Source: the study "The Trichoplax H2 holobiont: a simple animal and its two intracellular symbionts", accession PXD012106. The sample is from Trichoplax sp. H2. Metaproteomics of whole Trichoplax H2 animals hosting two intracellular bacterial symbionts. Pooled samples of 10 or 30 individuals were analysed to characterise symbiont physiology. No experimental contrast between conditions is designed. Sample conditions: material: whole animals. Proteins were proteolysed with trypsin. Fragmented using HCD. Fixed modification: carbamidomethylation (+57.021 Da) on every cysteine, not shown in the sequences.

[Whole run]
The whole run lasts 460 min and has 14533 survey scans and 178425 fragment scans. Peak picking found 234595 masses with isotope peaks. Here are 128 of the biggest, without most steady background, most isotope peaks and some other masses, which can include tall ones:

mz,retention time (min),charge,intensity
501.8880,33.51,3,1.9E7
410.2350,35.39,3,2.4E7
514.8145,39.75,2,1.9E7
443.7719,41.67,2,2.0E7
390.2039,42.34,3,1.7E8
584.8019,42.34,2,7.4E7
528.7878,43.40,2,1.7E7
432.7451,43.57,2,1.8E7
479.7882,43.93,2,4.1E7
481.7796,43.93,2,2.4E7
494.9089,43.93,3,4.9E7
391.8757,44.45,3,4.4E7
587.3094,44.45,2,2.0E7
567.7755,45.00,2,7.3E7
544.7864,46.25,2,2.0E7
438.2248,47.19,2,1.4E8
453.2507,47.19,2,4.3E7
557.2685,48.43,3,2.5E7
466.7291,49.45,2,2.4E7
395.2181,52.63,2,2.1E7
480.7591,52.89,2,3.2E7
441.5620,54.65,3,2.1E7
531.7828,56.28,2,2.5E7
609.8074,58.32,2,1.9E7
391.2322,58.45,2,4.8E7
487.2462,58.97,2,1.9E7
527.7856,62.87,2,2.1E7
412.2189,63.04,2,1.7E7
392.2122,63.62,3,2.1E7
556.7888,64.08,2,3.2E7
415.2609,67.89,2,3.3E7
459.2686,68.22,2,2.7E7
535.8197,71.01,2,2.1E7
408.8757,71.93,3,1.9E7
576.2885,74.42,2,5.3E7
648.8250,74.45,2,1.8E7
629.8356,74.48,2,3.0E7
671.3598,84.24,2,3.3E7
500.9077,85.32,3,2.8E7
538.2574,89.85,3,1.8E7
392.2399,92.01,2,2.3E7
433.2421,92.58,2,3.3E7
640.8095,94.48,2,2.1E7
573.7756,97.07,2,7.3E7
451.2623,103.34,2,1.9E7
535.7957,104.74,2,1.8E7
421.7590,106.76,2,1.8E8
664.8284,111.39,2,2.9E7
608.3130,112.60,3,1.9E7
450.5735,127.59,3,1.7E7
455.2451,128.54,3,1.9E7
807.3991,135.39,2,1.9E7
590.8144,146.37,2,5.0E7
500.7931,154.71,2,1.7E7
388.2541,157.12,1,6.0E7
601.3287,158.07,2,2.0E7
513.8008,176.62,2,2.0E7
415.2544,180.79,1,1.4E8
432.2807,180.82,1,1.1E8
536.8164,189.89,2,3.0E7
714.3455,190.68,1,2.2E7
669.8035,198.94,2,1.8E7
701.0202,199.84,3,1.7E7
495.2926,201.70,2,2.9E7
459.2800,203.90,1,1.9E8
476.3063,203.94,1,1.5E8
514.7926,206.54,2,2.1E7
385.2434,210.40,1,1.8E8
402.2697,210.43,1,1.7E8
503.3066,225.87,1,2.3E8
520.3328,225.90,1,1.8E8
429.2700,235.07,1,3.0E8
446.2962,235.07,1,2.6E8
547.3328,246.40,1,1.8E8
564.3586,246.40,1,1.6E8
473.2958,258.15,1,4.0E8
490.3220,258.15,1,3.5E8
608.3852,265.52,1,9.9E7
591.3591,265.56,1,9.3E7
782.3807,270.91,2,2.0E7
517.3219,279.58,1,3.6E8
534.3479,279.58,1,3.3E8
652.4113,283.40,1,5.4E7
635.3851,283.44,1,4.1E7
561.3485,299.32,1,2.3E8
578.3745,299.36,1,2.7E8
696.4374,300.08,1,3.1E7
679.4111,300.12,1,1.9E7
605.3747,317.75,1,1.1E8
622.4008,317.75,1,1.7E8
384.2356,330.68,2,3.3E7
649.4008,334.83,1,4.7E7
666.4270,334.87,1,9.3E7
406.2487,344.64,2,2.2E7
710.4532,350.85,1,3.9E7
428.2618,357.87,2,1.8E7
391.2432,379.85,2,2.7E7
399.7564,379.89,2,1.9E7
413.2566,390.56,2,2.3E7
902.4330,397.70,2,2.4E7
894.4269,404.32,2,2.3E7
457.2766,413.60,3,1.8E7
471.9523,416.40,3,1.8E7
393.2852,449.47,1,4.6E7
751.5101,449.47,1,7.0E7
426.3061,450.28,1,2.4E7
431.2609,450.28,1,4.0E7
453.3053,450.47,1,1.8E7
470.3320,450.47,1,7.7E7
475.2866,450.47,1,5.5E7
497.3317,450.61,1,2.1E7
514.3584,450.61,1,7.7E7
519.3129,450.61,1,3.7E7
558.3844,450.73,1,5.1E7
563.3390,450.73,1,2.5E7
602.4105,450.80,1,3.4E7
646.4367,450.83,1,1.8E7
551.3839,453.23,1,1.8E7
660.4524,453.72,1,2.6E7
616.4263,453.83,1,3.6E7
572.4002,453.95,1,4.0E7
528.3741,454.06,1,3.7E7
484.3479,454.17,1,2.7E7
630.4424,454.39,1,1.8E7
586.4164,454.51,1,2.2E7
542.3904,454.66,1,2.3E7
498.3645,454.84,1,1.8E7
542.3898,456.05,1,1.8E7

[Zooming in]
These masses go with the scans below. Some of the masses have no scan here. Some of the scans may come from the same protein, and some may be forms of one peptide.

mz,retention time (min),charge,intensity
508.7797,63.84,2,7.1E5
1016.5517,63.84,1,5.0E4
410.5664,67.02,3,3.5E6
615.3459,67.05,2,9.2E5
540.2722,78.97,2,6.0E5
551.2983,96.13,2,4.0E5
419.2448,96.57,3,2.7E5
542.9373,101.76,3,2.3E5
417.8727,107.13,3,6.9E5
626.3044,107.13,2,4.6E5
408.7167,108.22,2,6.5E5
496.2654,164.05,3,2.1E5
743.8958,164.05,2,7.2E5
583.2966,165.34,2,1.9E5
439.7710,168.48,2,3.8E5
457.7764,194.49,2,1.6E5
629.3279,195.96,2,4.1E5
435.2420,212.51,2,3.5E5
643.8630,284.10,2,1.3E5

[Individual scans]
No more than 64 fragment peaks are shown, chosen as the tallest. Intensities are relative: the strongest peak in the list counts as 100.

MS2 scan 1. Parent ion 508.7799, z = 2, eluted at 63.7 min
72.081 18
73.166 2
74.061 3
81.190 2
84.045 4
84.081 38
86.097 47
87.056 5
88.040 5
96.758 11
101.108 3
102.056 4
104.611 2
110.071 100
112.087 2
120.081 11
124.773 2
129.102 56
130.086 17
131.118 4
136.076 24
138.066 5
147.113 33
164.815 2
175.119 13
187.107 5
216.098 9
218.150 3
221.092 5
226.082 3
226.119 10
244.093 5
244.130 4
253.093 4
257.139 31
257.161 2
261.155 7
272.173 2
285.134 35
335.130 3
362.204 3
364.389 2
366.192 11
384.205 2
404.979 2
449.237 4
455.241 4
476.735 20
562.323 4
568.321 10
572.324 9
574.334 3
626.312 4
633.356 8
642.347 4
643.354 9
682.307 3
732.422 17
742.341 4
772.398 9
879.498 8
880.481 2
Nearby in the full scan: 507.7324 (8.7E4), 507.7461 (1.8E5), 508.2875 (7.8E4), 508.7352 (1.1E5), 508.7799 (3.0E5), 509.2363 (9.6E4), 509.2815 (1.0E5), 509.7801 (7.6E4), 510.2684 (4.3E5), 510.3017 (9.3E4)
Fragment annotation: imm V 72.081, imm T 74.061, imm K-NH3 84.081, imm L/I 86.097, imm N 87.056, imm K 101.108, imm H 110.071, imm F 120.081, y1-H2O 129.102, y1-NH3 130.086, y1 147.113, int TN 216.098, y2-NH3 244.130, a2 257.139, y2 261.155, b2 285.134, y3 362.204, b3-H2O 366.192, b3 384.205, y4 449.237, b4 455.241, y5 562.323, b5 568.321, y6 633.356, y7 732.422, y8 879.498
Assignment: HFVALSTNK (confidence 0.99)
From: Glucose-6-phosphate isomerase (TRIADDRAFT_19465, B3RJ35, Trichoplax adhaerens)

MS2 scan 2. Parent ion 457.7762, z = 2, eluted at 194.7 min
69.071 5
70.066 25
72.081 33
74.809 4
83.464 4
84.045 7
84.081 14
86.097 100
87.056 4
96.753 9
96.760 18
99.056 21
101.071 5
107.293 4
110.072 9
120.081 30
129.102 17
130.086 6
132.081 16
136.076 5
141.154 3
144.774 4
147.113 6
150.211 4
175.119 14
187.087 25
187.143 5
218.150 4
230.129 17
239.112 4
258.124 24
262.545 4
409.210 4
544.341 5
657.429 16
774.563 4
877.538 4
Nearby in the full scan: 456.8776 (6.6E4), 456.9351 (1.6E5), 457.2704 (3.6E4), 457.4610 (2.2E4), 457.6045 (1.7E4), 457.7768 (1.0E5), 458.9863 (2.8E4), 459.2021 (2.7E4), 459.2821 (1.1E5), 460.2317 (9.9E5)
Fragment annotation: imm V 72.081, imm K-NH3 84.081, imm L/I 86.097, imm N 87.056, y1-H2O 129.102, y1-NH3 130.086, y1 147.113, y2 218.150, a2 230.129, b2 258.124, y5 544.341, y6 657.429
Assignment: AWLLNVAK (confidence 0.98)
From: Glucose-6-phosphate isomerase (TRIADDRAFT_19465, B3RJ35, Trichoplax adhaerens)

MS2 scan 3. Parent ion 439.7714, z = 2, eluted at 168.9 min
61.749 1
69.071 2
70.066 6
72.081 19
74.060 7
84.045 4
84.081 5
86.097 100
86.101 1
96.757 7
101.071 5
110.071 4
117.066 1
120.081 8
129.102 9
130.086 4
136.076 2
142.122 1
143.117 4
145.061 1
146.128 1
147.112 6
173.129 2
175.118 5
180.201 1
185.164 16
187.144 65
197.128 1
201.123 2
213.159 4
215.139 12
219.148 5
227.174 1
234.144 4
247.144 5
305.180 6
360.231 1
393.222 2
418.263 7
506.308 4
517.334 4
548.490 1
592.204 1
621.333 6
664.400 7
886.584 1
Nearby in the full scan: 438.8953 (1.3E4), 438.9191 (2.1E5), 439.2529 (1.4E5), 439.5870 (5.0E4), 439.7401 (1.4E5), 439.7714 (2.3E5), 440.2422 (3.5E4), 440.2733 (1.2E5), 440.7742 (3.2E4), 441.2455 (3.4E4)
Fragment annotation: imm V 72.081, a1 74.060, imm K-NH3 84.081, imm L/I 86.097, imm F 120.081, y1-H2O 129.102, y1-NH3 130.086, y1 147.112, int VI-CO 185.164, a2 187.144, b2-H2O 197.128, y4-NH3^2+ 201.123, int VI 213.159, b2 215.139, int FV-CO 219.148, y2 234.144, int FV 247.144, y3 305.180, y4 418.263, y5 517.334, y6 664.400
Assignment: TLFVIASK (confidence 0.99)
From: Glucose-6-phosphate isomerase (TRIADDRAFT_19465, B3RJ35, Trichoplax adhaerens)

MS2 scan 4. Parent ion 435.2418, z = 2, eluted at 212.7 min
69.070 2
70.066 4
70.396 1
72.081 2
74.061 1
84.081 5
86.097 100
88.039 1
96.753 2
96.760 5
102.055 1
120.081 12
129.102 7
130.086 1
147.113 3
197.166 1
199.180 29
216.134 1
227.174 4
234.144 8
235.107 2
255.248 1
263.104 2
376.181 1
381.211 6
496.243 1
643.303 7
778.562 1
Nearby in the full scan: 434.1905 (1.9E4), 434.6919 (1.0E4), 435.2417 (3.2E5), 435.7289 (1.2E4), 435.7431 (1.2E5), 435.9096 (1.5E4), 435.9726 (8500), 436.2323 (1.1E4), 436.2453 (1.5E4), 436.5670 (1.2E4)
Fragment annotation: imm K-NH3 84.081, imm L/I 86.097, imm D 88.039, imm F 120.081, y1-H2O 129.102, y1-NH3 130.086, y1 147.113, a2 199.180, y2-H2O 216.134, b2 227.174, y2 234.144, int FS 235.107, y3 381.211, y4 496.243, y5 643.303
Assignment: ILFDFSK (confidence 0.99)
From: Glucose-6-phosphate isomerase (TRIADDRAFT_19465, B3RJ35, Trichoplax adhaerens)

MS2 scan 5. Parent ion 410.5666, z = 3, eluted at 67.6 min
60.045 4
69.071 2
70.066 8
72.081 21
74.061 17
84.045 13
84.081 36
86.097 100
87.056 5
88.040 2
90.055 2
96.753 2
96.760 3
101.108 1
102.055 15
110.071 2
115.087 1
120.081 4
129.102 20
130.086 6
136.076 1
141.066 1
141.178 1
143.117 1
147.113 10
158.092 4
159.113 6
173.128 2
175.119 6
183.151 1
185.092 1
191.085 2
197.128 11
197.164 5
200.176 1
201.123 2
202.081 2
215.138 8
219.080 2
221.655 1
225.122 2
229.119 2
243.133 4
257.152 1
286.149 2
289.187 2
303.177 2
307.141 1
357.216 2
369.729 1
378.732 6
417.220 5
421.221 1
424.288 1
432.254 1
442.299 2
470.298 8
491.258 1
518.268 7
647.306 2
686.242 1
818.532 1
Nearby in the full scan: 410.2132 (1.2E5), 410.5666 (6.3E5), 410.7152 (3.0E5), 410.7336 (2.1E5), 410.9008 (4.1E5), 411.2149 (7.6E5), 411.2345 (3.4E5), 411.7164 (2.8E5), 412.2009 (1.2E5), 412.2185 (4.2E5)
Fragment annotation: imm V 72.081, imm T 74.061, imm E-H2O 84.045, imm K-NH3 84.081, imm L/I 86.097, imm N 87.056, a1 101.108, imm E 102.055, y1-NH3 158.092, y1 175.119, a2 200.176, int VE-CO 201.123, int EI-CO 215.138, int EI-H2O 225.122, int VE 229.119, int EI 243.133, y2-NH3 286.149, y2 303.177, b3 357.216, y3 417.220, a4 442.299, b4 470.298, y4 518.268, y5 647.306
Assignment: KVEILETNQR (confidence 0.99)
From: Peptidyl-prolyl cis-trans isomerase (TRIADDRAFT_54469, B3RS45, Trichoplax adhaerens)

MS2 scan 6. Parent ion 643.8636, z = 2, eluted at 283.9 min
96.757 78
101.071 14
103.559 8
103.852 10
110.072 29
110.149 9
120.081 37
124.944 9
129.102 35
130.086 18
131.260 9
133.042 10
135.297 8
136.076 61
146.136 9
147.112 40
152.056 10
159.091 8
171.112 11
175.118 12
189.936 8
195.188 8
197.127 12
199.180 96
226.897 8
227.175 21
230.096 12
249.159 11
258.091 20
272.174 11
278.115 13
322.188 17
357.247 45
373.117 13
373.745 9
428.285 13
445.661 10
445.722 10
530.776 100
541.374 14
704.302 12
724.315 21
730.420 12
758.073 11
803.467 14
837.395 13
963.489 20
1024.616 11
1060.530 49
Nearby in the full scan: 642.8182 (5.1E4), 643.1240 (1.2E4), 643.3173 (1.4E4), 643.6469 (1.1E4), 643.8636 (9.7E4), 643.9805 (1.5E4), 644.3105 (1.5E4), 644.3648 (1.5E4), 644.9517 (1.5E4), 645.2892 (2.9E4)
Fragment annotation: imm F 120.081, y1-H2O 129.102, y1-NH3 130.086, imm C(cam) 133.042, y1 147.112, a2 199.180, b2 227.175, int PC-CO 230.096, int PC 258.091, y3 357.247, int PCD 373.117, y4 428.285, y9^2+ 530.776, y5 541.374, int PCDFLA 704.302, y7 803.467, y8 963.489, y9 1060.530
Assignment: LIPCDFLAPIK (confidence 0.99)
From: Glucose-6-phosphate isomerase (TRIADDRAFT_19465, B3RJ35, Trichoplax adhaerens)

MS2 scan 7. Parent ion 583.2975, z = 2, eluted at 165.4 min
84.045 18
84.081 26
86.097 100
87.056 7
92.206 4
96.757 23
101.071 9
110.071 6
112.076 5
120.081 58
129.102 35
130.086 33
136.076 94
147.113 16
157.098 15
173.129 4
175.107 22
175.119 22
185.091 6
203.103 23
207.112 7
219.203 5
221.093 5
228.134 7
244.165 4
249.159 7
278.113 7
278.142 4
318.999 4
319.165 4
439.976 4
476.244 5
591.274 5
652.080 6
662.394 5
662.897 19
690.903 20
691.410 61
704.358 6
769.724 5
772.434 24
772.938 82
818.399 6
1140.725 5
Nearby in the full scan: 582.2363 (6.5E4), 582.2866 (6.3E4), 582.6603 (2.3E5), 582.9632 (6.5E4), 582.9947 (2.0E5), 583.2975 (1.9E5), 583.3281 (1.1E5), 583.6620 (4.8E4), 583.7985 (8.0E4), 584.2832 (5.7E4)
Fragment annotation: imm K-NH3 84.081, imm L/I 86.097, imm N 87.056, imm F 120.081, y1-H2O 129.102, y1-NH3 130.086, y1 147.113, a2 207.112, y5 476.244, y6 591.274, y7 704.358, y8 818.399
Assignment: FSLNLDTGNGK (confidence 0.99)
From: Glucose-6-phosphate isomerase (TRIADDRAFT_19465, B3RJ35, Trichoplax adhaerens)

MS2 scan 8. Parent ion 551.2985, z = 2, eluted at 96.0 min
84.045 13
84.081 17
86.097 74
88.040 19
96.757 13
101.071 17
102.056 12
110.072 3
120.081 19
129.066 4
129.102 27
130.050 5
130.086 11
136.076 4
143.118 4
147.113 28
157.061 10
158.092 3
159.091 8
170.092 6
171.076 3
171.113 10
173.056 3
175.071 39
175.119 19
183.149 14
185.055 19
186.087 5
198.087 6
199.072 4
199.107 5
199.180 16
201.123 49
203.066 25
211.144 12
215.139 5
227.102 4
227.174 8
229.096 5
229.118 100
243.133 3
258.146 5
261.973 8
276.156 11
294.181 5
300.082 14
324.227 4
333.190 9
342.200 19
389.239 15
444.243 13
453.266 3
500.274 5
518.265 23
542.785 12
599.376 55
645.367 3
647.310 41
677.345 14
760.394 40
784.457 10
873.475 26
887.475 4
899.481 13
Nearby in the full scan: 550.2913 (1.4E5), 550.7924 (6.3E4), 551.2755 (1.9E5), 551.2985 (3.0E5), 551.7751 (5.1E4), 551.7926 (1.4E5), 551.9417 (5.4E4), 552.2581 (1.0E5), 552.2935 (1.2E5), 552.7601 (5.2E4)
Relative to scan 5, the neutral mass is about 128.10 Da lighter. Recurring here: scan 5's y1, y4 and y5. Shifted by that mass: that scan's b3 to 229.118 (b2 here), b4 to 342.200 (b3 here).
Fragment annotation: imm E-H2O 84.045, imm L/I 86.097, imm Q 101.071, imm E 102.056, y1-NH3 158.092, y1 175.119, int IL-CO 199.180, a2 201.123, int EI-CO 215.139, int IL 227.174, b2 229.118, int EI 243.133, b3 342.200, y4 518.265, parent-NH3^2+ 542.785, y5 647.310, y6 760.394, y7 873.475
Assignment: VEILETNQR (confidence 0.99)
From: Peptidyl-prolyl cis-trans isomerase (TRIADDRAFT_54469, B3RS45, Trichoplax adhaerens)
Likely co-fragmented peptide: DSDGQPLLEK (2+), giving y1 147.113, b2 203.066, y2 276.156, y3 389.239, y5 599.376, y7 784.457, y8 899.481

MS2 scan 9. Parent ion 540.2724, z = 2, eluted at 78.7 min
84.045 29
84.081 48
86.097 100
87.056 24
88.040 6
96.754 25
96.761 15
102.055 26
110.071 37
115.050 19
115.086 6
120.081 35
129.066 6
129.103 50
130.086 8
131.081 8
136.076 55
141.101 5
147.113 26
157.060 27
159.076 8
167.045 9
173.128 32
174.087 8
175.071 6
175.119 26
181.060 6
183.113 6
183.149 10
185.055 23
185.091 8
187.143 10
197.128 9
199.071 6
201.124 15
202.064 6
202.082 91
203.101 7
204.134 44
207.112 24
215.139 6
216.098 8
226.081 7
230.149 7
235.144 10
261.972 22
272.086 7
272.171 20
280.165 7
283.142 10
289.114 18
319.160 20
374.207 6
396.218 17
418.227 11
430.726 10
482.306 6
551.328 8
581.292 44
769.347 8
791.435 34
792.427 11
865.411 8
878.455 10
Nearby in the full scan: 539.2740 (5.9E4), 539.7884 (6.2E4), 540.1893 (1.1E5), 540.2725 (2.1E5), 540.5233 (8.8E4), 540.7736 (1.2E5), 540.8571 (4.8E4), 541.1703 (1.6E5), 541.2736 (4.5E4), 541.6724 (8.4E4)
Fragment annotation: imm K-NH3 84.081, imm L/I 86.097, imm N 87.056, imm D 88.040, y1-H2O 129.103, y1-NH3 130.086, imm Y 136.076, y1 147.113, a2 174.087, b2-NH3 185.055, int SP 185.091, b2 202.082, y2 204.134, b3-NH3 272.086, b3 289.114, y3 319.160, int PIY 374.207, y7^2+ 396.218, y4 418.227, y8-H2O^2+ 430.726, y5 581.292, y7 791.435, y8 878.455
Assignment: SNSPIYVDGK (confidence 0.99)
From: Glucose-6-phosphate isomerase (TRIADDRAFT_19465, B3RJ35, Trichoplax adhaerens)

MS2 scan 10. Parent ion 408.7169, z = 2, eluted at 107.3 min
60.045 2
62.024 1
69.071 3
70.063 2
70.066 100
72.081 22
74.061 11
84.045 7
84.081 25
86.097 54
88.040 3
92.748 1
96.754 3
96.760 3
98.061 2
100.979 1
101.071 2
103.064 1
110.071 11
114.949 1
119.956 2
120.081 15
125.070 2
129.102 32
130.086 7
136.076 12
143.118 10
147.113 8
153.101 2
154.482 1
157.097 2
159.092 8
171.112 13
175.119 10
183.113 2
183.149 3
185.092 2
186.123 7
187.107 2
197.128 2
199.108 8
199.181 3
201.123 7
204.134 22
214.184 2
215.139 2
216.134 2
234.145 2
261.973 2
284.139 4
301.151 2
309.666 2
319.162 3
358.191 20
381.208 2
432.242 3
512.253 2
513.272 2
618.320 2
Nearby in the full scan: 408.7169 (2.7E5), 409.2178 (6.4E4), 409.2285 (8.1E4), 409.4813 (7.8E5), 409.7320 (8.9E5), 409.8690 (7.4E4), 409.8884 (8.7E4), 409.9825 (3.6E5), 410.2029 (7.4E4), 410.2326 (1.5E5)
Fragment annotation: imm P 70.066, a1 74.061, imm K-NH3 84.081, imm L/I 86.097, imm D 88.040, y1-H2O 129.102, y1-NH3 130.086, y1 147.113, imm W 159.092, a2 171.112, y2-H2O 186.123, y2-NH3 187.107, b2 199.108, y2 204.134, int PW 284.139, y3-H2O 301.151, y5^2+ 309.666, y3 319.162, y6^2+ 358.191, y4 432.242, int PWLD 512.253, y5 618.320
Assignment: TPWLDGK (confidence 0.99)
From: Peptidyl-prolyl cis-trans isomerase (TRIADDRAFT_54469, B3RS45, Trichoplax adhaerens)

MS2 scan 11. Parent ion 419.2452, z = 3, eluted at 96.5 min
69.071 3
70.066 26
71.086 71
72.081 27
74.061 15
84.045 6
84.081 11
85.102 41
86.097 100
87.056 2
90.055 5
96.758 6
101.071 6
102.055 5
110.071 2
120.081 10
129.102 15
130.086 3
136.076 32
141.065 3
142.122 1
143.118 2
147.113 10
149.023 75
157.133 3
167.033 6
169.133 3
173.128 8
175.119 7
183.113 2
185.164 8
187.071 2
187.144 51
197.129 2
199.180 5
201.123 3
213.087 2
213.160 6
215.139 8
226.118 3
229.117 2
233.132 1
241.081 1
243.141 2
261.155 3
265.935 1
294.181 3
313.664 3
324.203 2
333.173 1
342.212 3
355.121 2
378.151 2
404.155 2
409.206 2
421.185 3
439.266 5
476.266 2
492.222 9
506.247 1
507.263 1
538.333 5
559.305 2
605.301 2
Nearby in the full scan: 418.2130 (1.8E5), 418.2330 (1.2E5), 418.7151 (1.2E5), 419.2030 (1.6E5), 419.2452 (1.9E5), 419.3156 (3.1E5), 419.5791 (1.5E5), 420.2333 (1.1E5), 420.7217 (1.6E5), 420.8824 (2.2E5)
Fragment annotation: imm P 70.066, imm V 72.081, y1^2+ 74.061, imm K-NH3 84.081, imm L/I 86.097, a1 87.056, y1-H2O 129.102, y1-NH3 130.086, y1 147.113, b2-NH3 226.118, b2 243.141, y2 261.155, b3-H2O 324.203, b3 342.212, y3-NH3 404.155, y3 421.185, b4 439.266, y4 492.222, b5 538.333, y5 605.301
Assignment: NKVPVLIACNK (confidence 0.99)
From: Signal recognition particle receptor subunit beta (TRIADDRAFT_57475, B3RZJ2, Trichoplax adhaerens)

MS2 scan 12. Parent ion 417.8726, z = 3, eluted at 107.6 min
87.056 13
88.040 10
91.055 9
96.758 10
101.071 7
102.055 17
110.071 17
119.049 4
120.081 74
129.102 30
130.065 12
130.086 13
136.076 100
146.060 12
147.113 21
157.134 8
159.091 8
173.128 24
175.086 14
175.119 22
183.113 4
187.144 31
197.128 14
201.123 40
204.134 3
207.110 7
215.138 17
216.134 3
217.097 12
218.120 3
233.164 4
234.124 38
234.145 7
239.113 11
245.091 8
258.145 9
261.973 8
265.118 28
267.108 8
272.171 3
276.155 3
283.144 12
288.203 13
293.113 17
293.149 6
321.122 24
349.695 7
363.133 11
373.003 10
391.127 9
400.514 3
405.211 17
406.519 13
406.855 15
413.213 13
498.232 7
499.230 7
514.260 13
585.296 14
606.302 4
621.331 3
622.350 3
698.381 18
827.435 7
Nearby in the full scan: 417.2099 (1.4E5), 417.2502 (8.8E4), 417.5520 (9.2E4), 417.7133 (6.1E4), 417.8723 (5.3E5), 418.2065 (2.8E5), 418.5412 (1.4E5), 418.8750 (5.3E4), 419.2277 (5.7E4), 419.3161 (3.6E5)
Fragment annotation: a1 87.056, imm E 102.055, imm H 110.071, imm F 120.081, y1-H2O 129.102, y1-NH3 130.086, imm Y 136.076, y1 147.113, y3^2+ 207.110, a2 234.124, int TH 239.113, b2-NH3 245.091, y2-H2O 258.145, int YE-CO 265.118, int HE 267.108, y2 276.155, int YE 293.113, y5^2+ 293.149, y6^2+ 349.695, y7-H2O^2+ 405.211, y3 413.213, y4 514.260, y5 585.296, y6 698.381
Assignment: NFYELATHEK (confidence 0.99)
From: Peptidyl-prolyl cis-trans isomerase (TRIADDRAFT_54469, B3RS45, Trichoplax adhaerens)

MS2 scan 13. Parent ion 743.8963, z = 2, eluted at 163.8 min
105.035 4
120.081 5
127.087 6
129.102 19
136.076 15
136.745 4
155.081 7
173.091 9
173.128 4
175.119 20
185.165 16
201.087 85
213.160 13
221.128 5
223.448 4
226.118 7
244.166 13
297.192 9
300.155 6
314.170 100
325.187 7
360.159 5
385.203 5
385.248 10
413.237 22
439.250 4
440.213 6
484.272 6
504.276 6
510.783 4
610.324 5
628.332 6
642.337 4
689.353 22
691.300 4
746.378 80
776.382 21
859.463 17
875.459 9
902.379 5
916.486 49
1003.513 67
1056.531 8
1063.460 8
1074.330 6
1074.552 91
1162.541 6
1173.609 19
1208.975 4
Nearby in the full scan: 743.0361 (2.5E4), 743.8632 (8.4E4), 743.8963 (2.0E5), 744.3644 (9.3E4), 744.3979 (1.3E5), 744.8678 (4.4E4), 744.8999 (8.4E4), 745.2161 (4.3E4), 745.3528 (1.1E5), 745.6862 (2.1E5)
Fragment annotation: a2 173.091, y1 175.119, int LV-CO 185.165, b2 201.087, int LV 213.160, b3 314.170, b4 413.237, b5 484.272, y4 504.276, b7-H2O 610.324, b7 628.332, y6 689.353, y7 746.378, y8 859.463, y9 916.486, y10 1003.513, y11-H2O 1056.531, y11 1074.552, y12 1173.609
Assignment: AELVASGIGGQSLER (confidence 0.99)
From: Glucose-6-phosphate isomerase (TRIADDRAFT_19465, B3RJ35, Trichoplax adhaerens)

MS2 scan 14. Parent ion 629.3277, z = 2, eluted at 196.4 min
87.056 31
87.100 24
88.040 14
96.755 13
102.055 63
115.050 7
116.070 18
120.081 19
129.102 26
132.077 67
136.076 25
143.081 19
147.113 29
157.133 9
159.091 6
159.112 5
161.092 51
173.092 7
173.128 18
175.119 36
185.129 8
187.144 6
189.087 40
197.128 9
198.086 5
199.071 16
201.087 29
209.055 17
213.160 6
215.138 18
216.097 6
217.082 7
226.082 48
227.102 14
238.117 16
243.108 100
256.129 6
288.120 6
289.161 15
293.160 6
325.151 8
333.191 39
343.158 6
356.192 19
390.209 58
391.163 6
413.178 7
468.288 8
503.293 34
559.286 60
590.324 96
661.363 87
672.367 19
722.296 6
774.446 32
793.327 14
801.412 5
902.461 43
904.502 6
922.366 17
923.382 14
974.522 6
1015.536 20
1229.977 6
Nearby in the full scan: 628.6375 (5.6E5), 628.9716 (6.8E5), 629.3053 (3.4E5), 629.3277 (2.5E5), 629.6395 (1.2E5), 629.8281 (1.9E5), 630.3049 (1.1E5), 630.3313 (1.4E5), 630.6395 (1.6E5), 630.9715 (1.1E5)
Fragment annotation: a1 87.056, imm E 102.055, y1-H2O 129.102, y1 147.113, imm W 159.091, b2-NH3 226.082, b2 243.108, y2 333.191, b3 356.192, int PEW 413.178, y4 559.286, y5 672.367, y6 801.412, y7 902.461, y8 1015.536
Assignment: NQLTELPEWK (confidence 0.99)
From: Glucose-6-phosphate isomerase (TRIADDRAFT_19465, B3RJ35, Trichoplax adhaerens)

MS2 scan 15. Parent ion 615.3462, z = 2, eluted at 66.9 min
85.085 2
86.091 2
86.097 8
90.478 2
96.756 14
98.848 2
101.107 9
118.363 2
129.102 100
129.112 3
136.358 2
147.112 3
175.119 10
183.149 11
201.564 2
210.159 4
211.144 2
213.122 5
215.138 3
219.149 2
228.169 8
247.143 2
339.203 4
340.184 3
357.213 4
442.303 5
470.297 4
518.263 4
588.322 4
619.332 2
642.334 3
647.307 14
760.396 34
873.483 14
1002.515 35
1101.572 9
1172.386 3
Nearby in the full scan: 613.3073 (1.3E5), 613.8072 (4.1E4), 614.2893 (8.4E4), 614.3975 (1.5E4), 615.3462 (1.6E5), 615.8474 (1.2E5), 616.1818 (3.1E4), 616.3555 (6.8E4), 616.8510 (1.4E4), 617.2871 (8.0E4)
The same neutral mass as scan 5, in a different charge state. Shared peaks include that scan's b3, b4, y1, y4 and y5.
Fragment annotation: imm L/I 86.097, a1 101.107, imm R 129.112, y1 175.119, b2-H2O 210.159, b2-NH3 211.144, b2 228.169, b3-H2O 339.203, b3-NH3 340.184, b3 357.213, a4 442.303, b4 470.297, y4 518.263, y5 647.307, y6 760.396, y7 873.483, y8 1002.515, y9 1101.572
Assignment: KVEILETNQR (confidence 0.99)
From: Peptidyl-prolyl cis-trans isomerase (TRIADDRAFT_54469, B3RS45, Trichoplax adhaerens)

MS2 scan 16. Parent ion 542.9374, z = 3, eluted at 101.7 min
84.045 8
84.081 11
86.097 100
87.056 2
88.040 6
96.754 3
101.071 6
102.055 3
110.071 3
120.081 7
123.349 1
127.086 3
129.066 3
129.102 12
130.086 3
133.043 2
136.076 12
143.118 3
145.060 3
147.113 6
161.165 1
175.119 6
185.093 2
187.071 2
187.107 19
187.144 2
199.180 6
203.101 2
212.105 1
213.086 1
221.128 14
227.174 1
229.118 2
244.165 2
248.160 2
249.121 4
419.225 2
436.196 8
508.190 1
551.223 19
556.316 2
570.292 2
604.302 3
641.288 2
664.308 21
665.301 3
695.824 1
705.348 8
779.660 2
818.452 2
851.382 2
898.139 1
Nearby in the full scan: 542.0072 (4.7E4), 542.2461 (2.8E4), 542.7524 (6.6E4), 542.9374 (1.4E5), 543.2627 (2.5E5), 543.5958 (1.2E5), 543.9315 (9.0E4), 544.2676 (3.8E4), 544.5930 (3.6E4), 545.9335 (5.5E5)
Fragment annotation: imm E-H2O 84.045, imm K-NH3 84.081, imm L/I 86.097, imm N 87.056, imm Q 101.071, imm E 102.055, imm F 120.081, y1-H2O 129.102, y1-NH3 130.086, y1 147.113, int TT-H2O 185.093, int TT 203.101, a2 221.128, b2 249.121, y4 419.225, y6 604.302, y7 705.348, y8 818.452
Assignment: TFTTQETITNANSAK (confidence 0.90)
From: Glucose-6-phosphate isomerase (TRIADDRAFT_19465, B3RJ35, Trichoplax adhaerens)
Likely co-fragmented peptide: KGQTTYDGIIDCTR (3+), giving y1 175.119, y3 436.196, y4 551.223, y5 664.308, b8 851.382

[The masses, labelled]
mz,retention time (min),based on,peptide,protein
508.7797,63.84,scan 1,HFVALSTNK,Glucose-6-phosphate isomerase (B3RJ35)
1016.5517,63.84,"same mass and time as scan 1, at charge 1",HFVALSTNK,Glucose-6-phosphate isomerase (B3RJ35)
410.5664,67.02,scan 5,KVEILETNQR,Peptidyl-prolyl cis-trans isomerase (B3RS45)
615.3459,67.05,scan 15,KVEILETNQR,Peptidyl-prolyl cis-trans isomerase (B3RS45)
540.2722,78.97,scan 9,SNSPIYVDGK,Glucose-6-phosphate isomerase (B3RJ35)
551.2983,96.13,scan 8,VEILETNQR,Peptidyl-prolyl cis-trans isomerase (B3RS45)
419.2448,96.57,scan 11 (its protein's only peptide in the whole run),NKVPVLIACNK,Signal recognition particle receptor subunit beta (B3RZJ2) (rests on one peptide)
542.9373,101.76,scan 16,TFTTQETITNANSAK,Glucose-6-phosphate isomerase (B3RJ35)
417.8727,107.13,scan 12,NFYELATHEK,Peptidyl-prolyl cis-trans isomerase (B3RS45)
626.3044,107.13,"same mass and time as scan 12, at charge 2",NFYELATHEK,Peptidyl-prolyl cis-trans isomerase (B3RS45)
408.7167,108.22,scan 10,TPWLDGK,Peptidyl-prolyl cis-trans isomerase (B3RS45)
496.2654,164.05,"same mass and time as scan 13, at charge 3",AELVASGIGGQSLER,Glucose-6-phosphate isomerase (B3RJ35)
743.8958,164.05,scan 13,AELVASGIGGQSLER,Glucose-6-phosphate isomerase (B3RJ35)
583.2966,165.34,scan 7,FSLNLDTGNGK,Glucose-6-phosphate isomerase (B3RJ35)
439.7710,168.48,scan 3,TLFVIASK,Glucose-6-phosphate isomerase (B3RJ35)
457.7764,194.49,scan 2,AWLLNVAK,Glucose-6-phosphate isomerase (B3RJ35)
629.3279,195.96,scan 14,NQLTELPEWK,Glucose-6-phosphate isomerase (B3RJ35)
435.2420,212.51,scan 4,ILFDFSK,Glucose-6-phosphate isomerase (B3RJ35)
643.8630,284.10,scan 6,LIPCDFLAPIK,Glucose-6-phosphate isomerase (B3RJ35)

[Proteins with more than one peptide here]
- Scans 1, 2, 3, 4, 6, 7, 9, 13, 14 and 16: 10 peptides of Glucose-6-phosphate isomerase (TRIADDRAFT_19465, B3RJ35, Trichoplax adhaerens). These scans cover residues 6-15, 44-61, 111-120, 207-237, 245-253, 405-415 and 451-465 of its 558 residues.
- Scans 5, 8, 10, 12 and 15: 4 peptides of Peptidyl-prolyl cis-trans isomerase (TRIADDRAFT_54469, B3RS45, Trichoplax adhaerens). These scans cover residues 42-51, 126-132 and 148-157 of its 183 residues.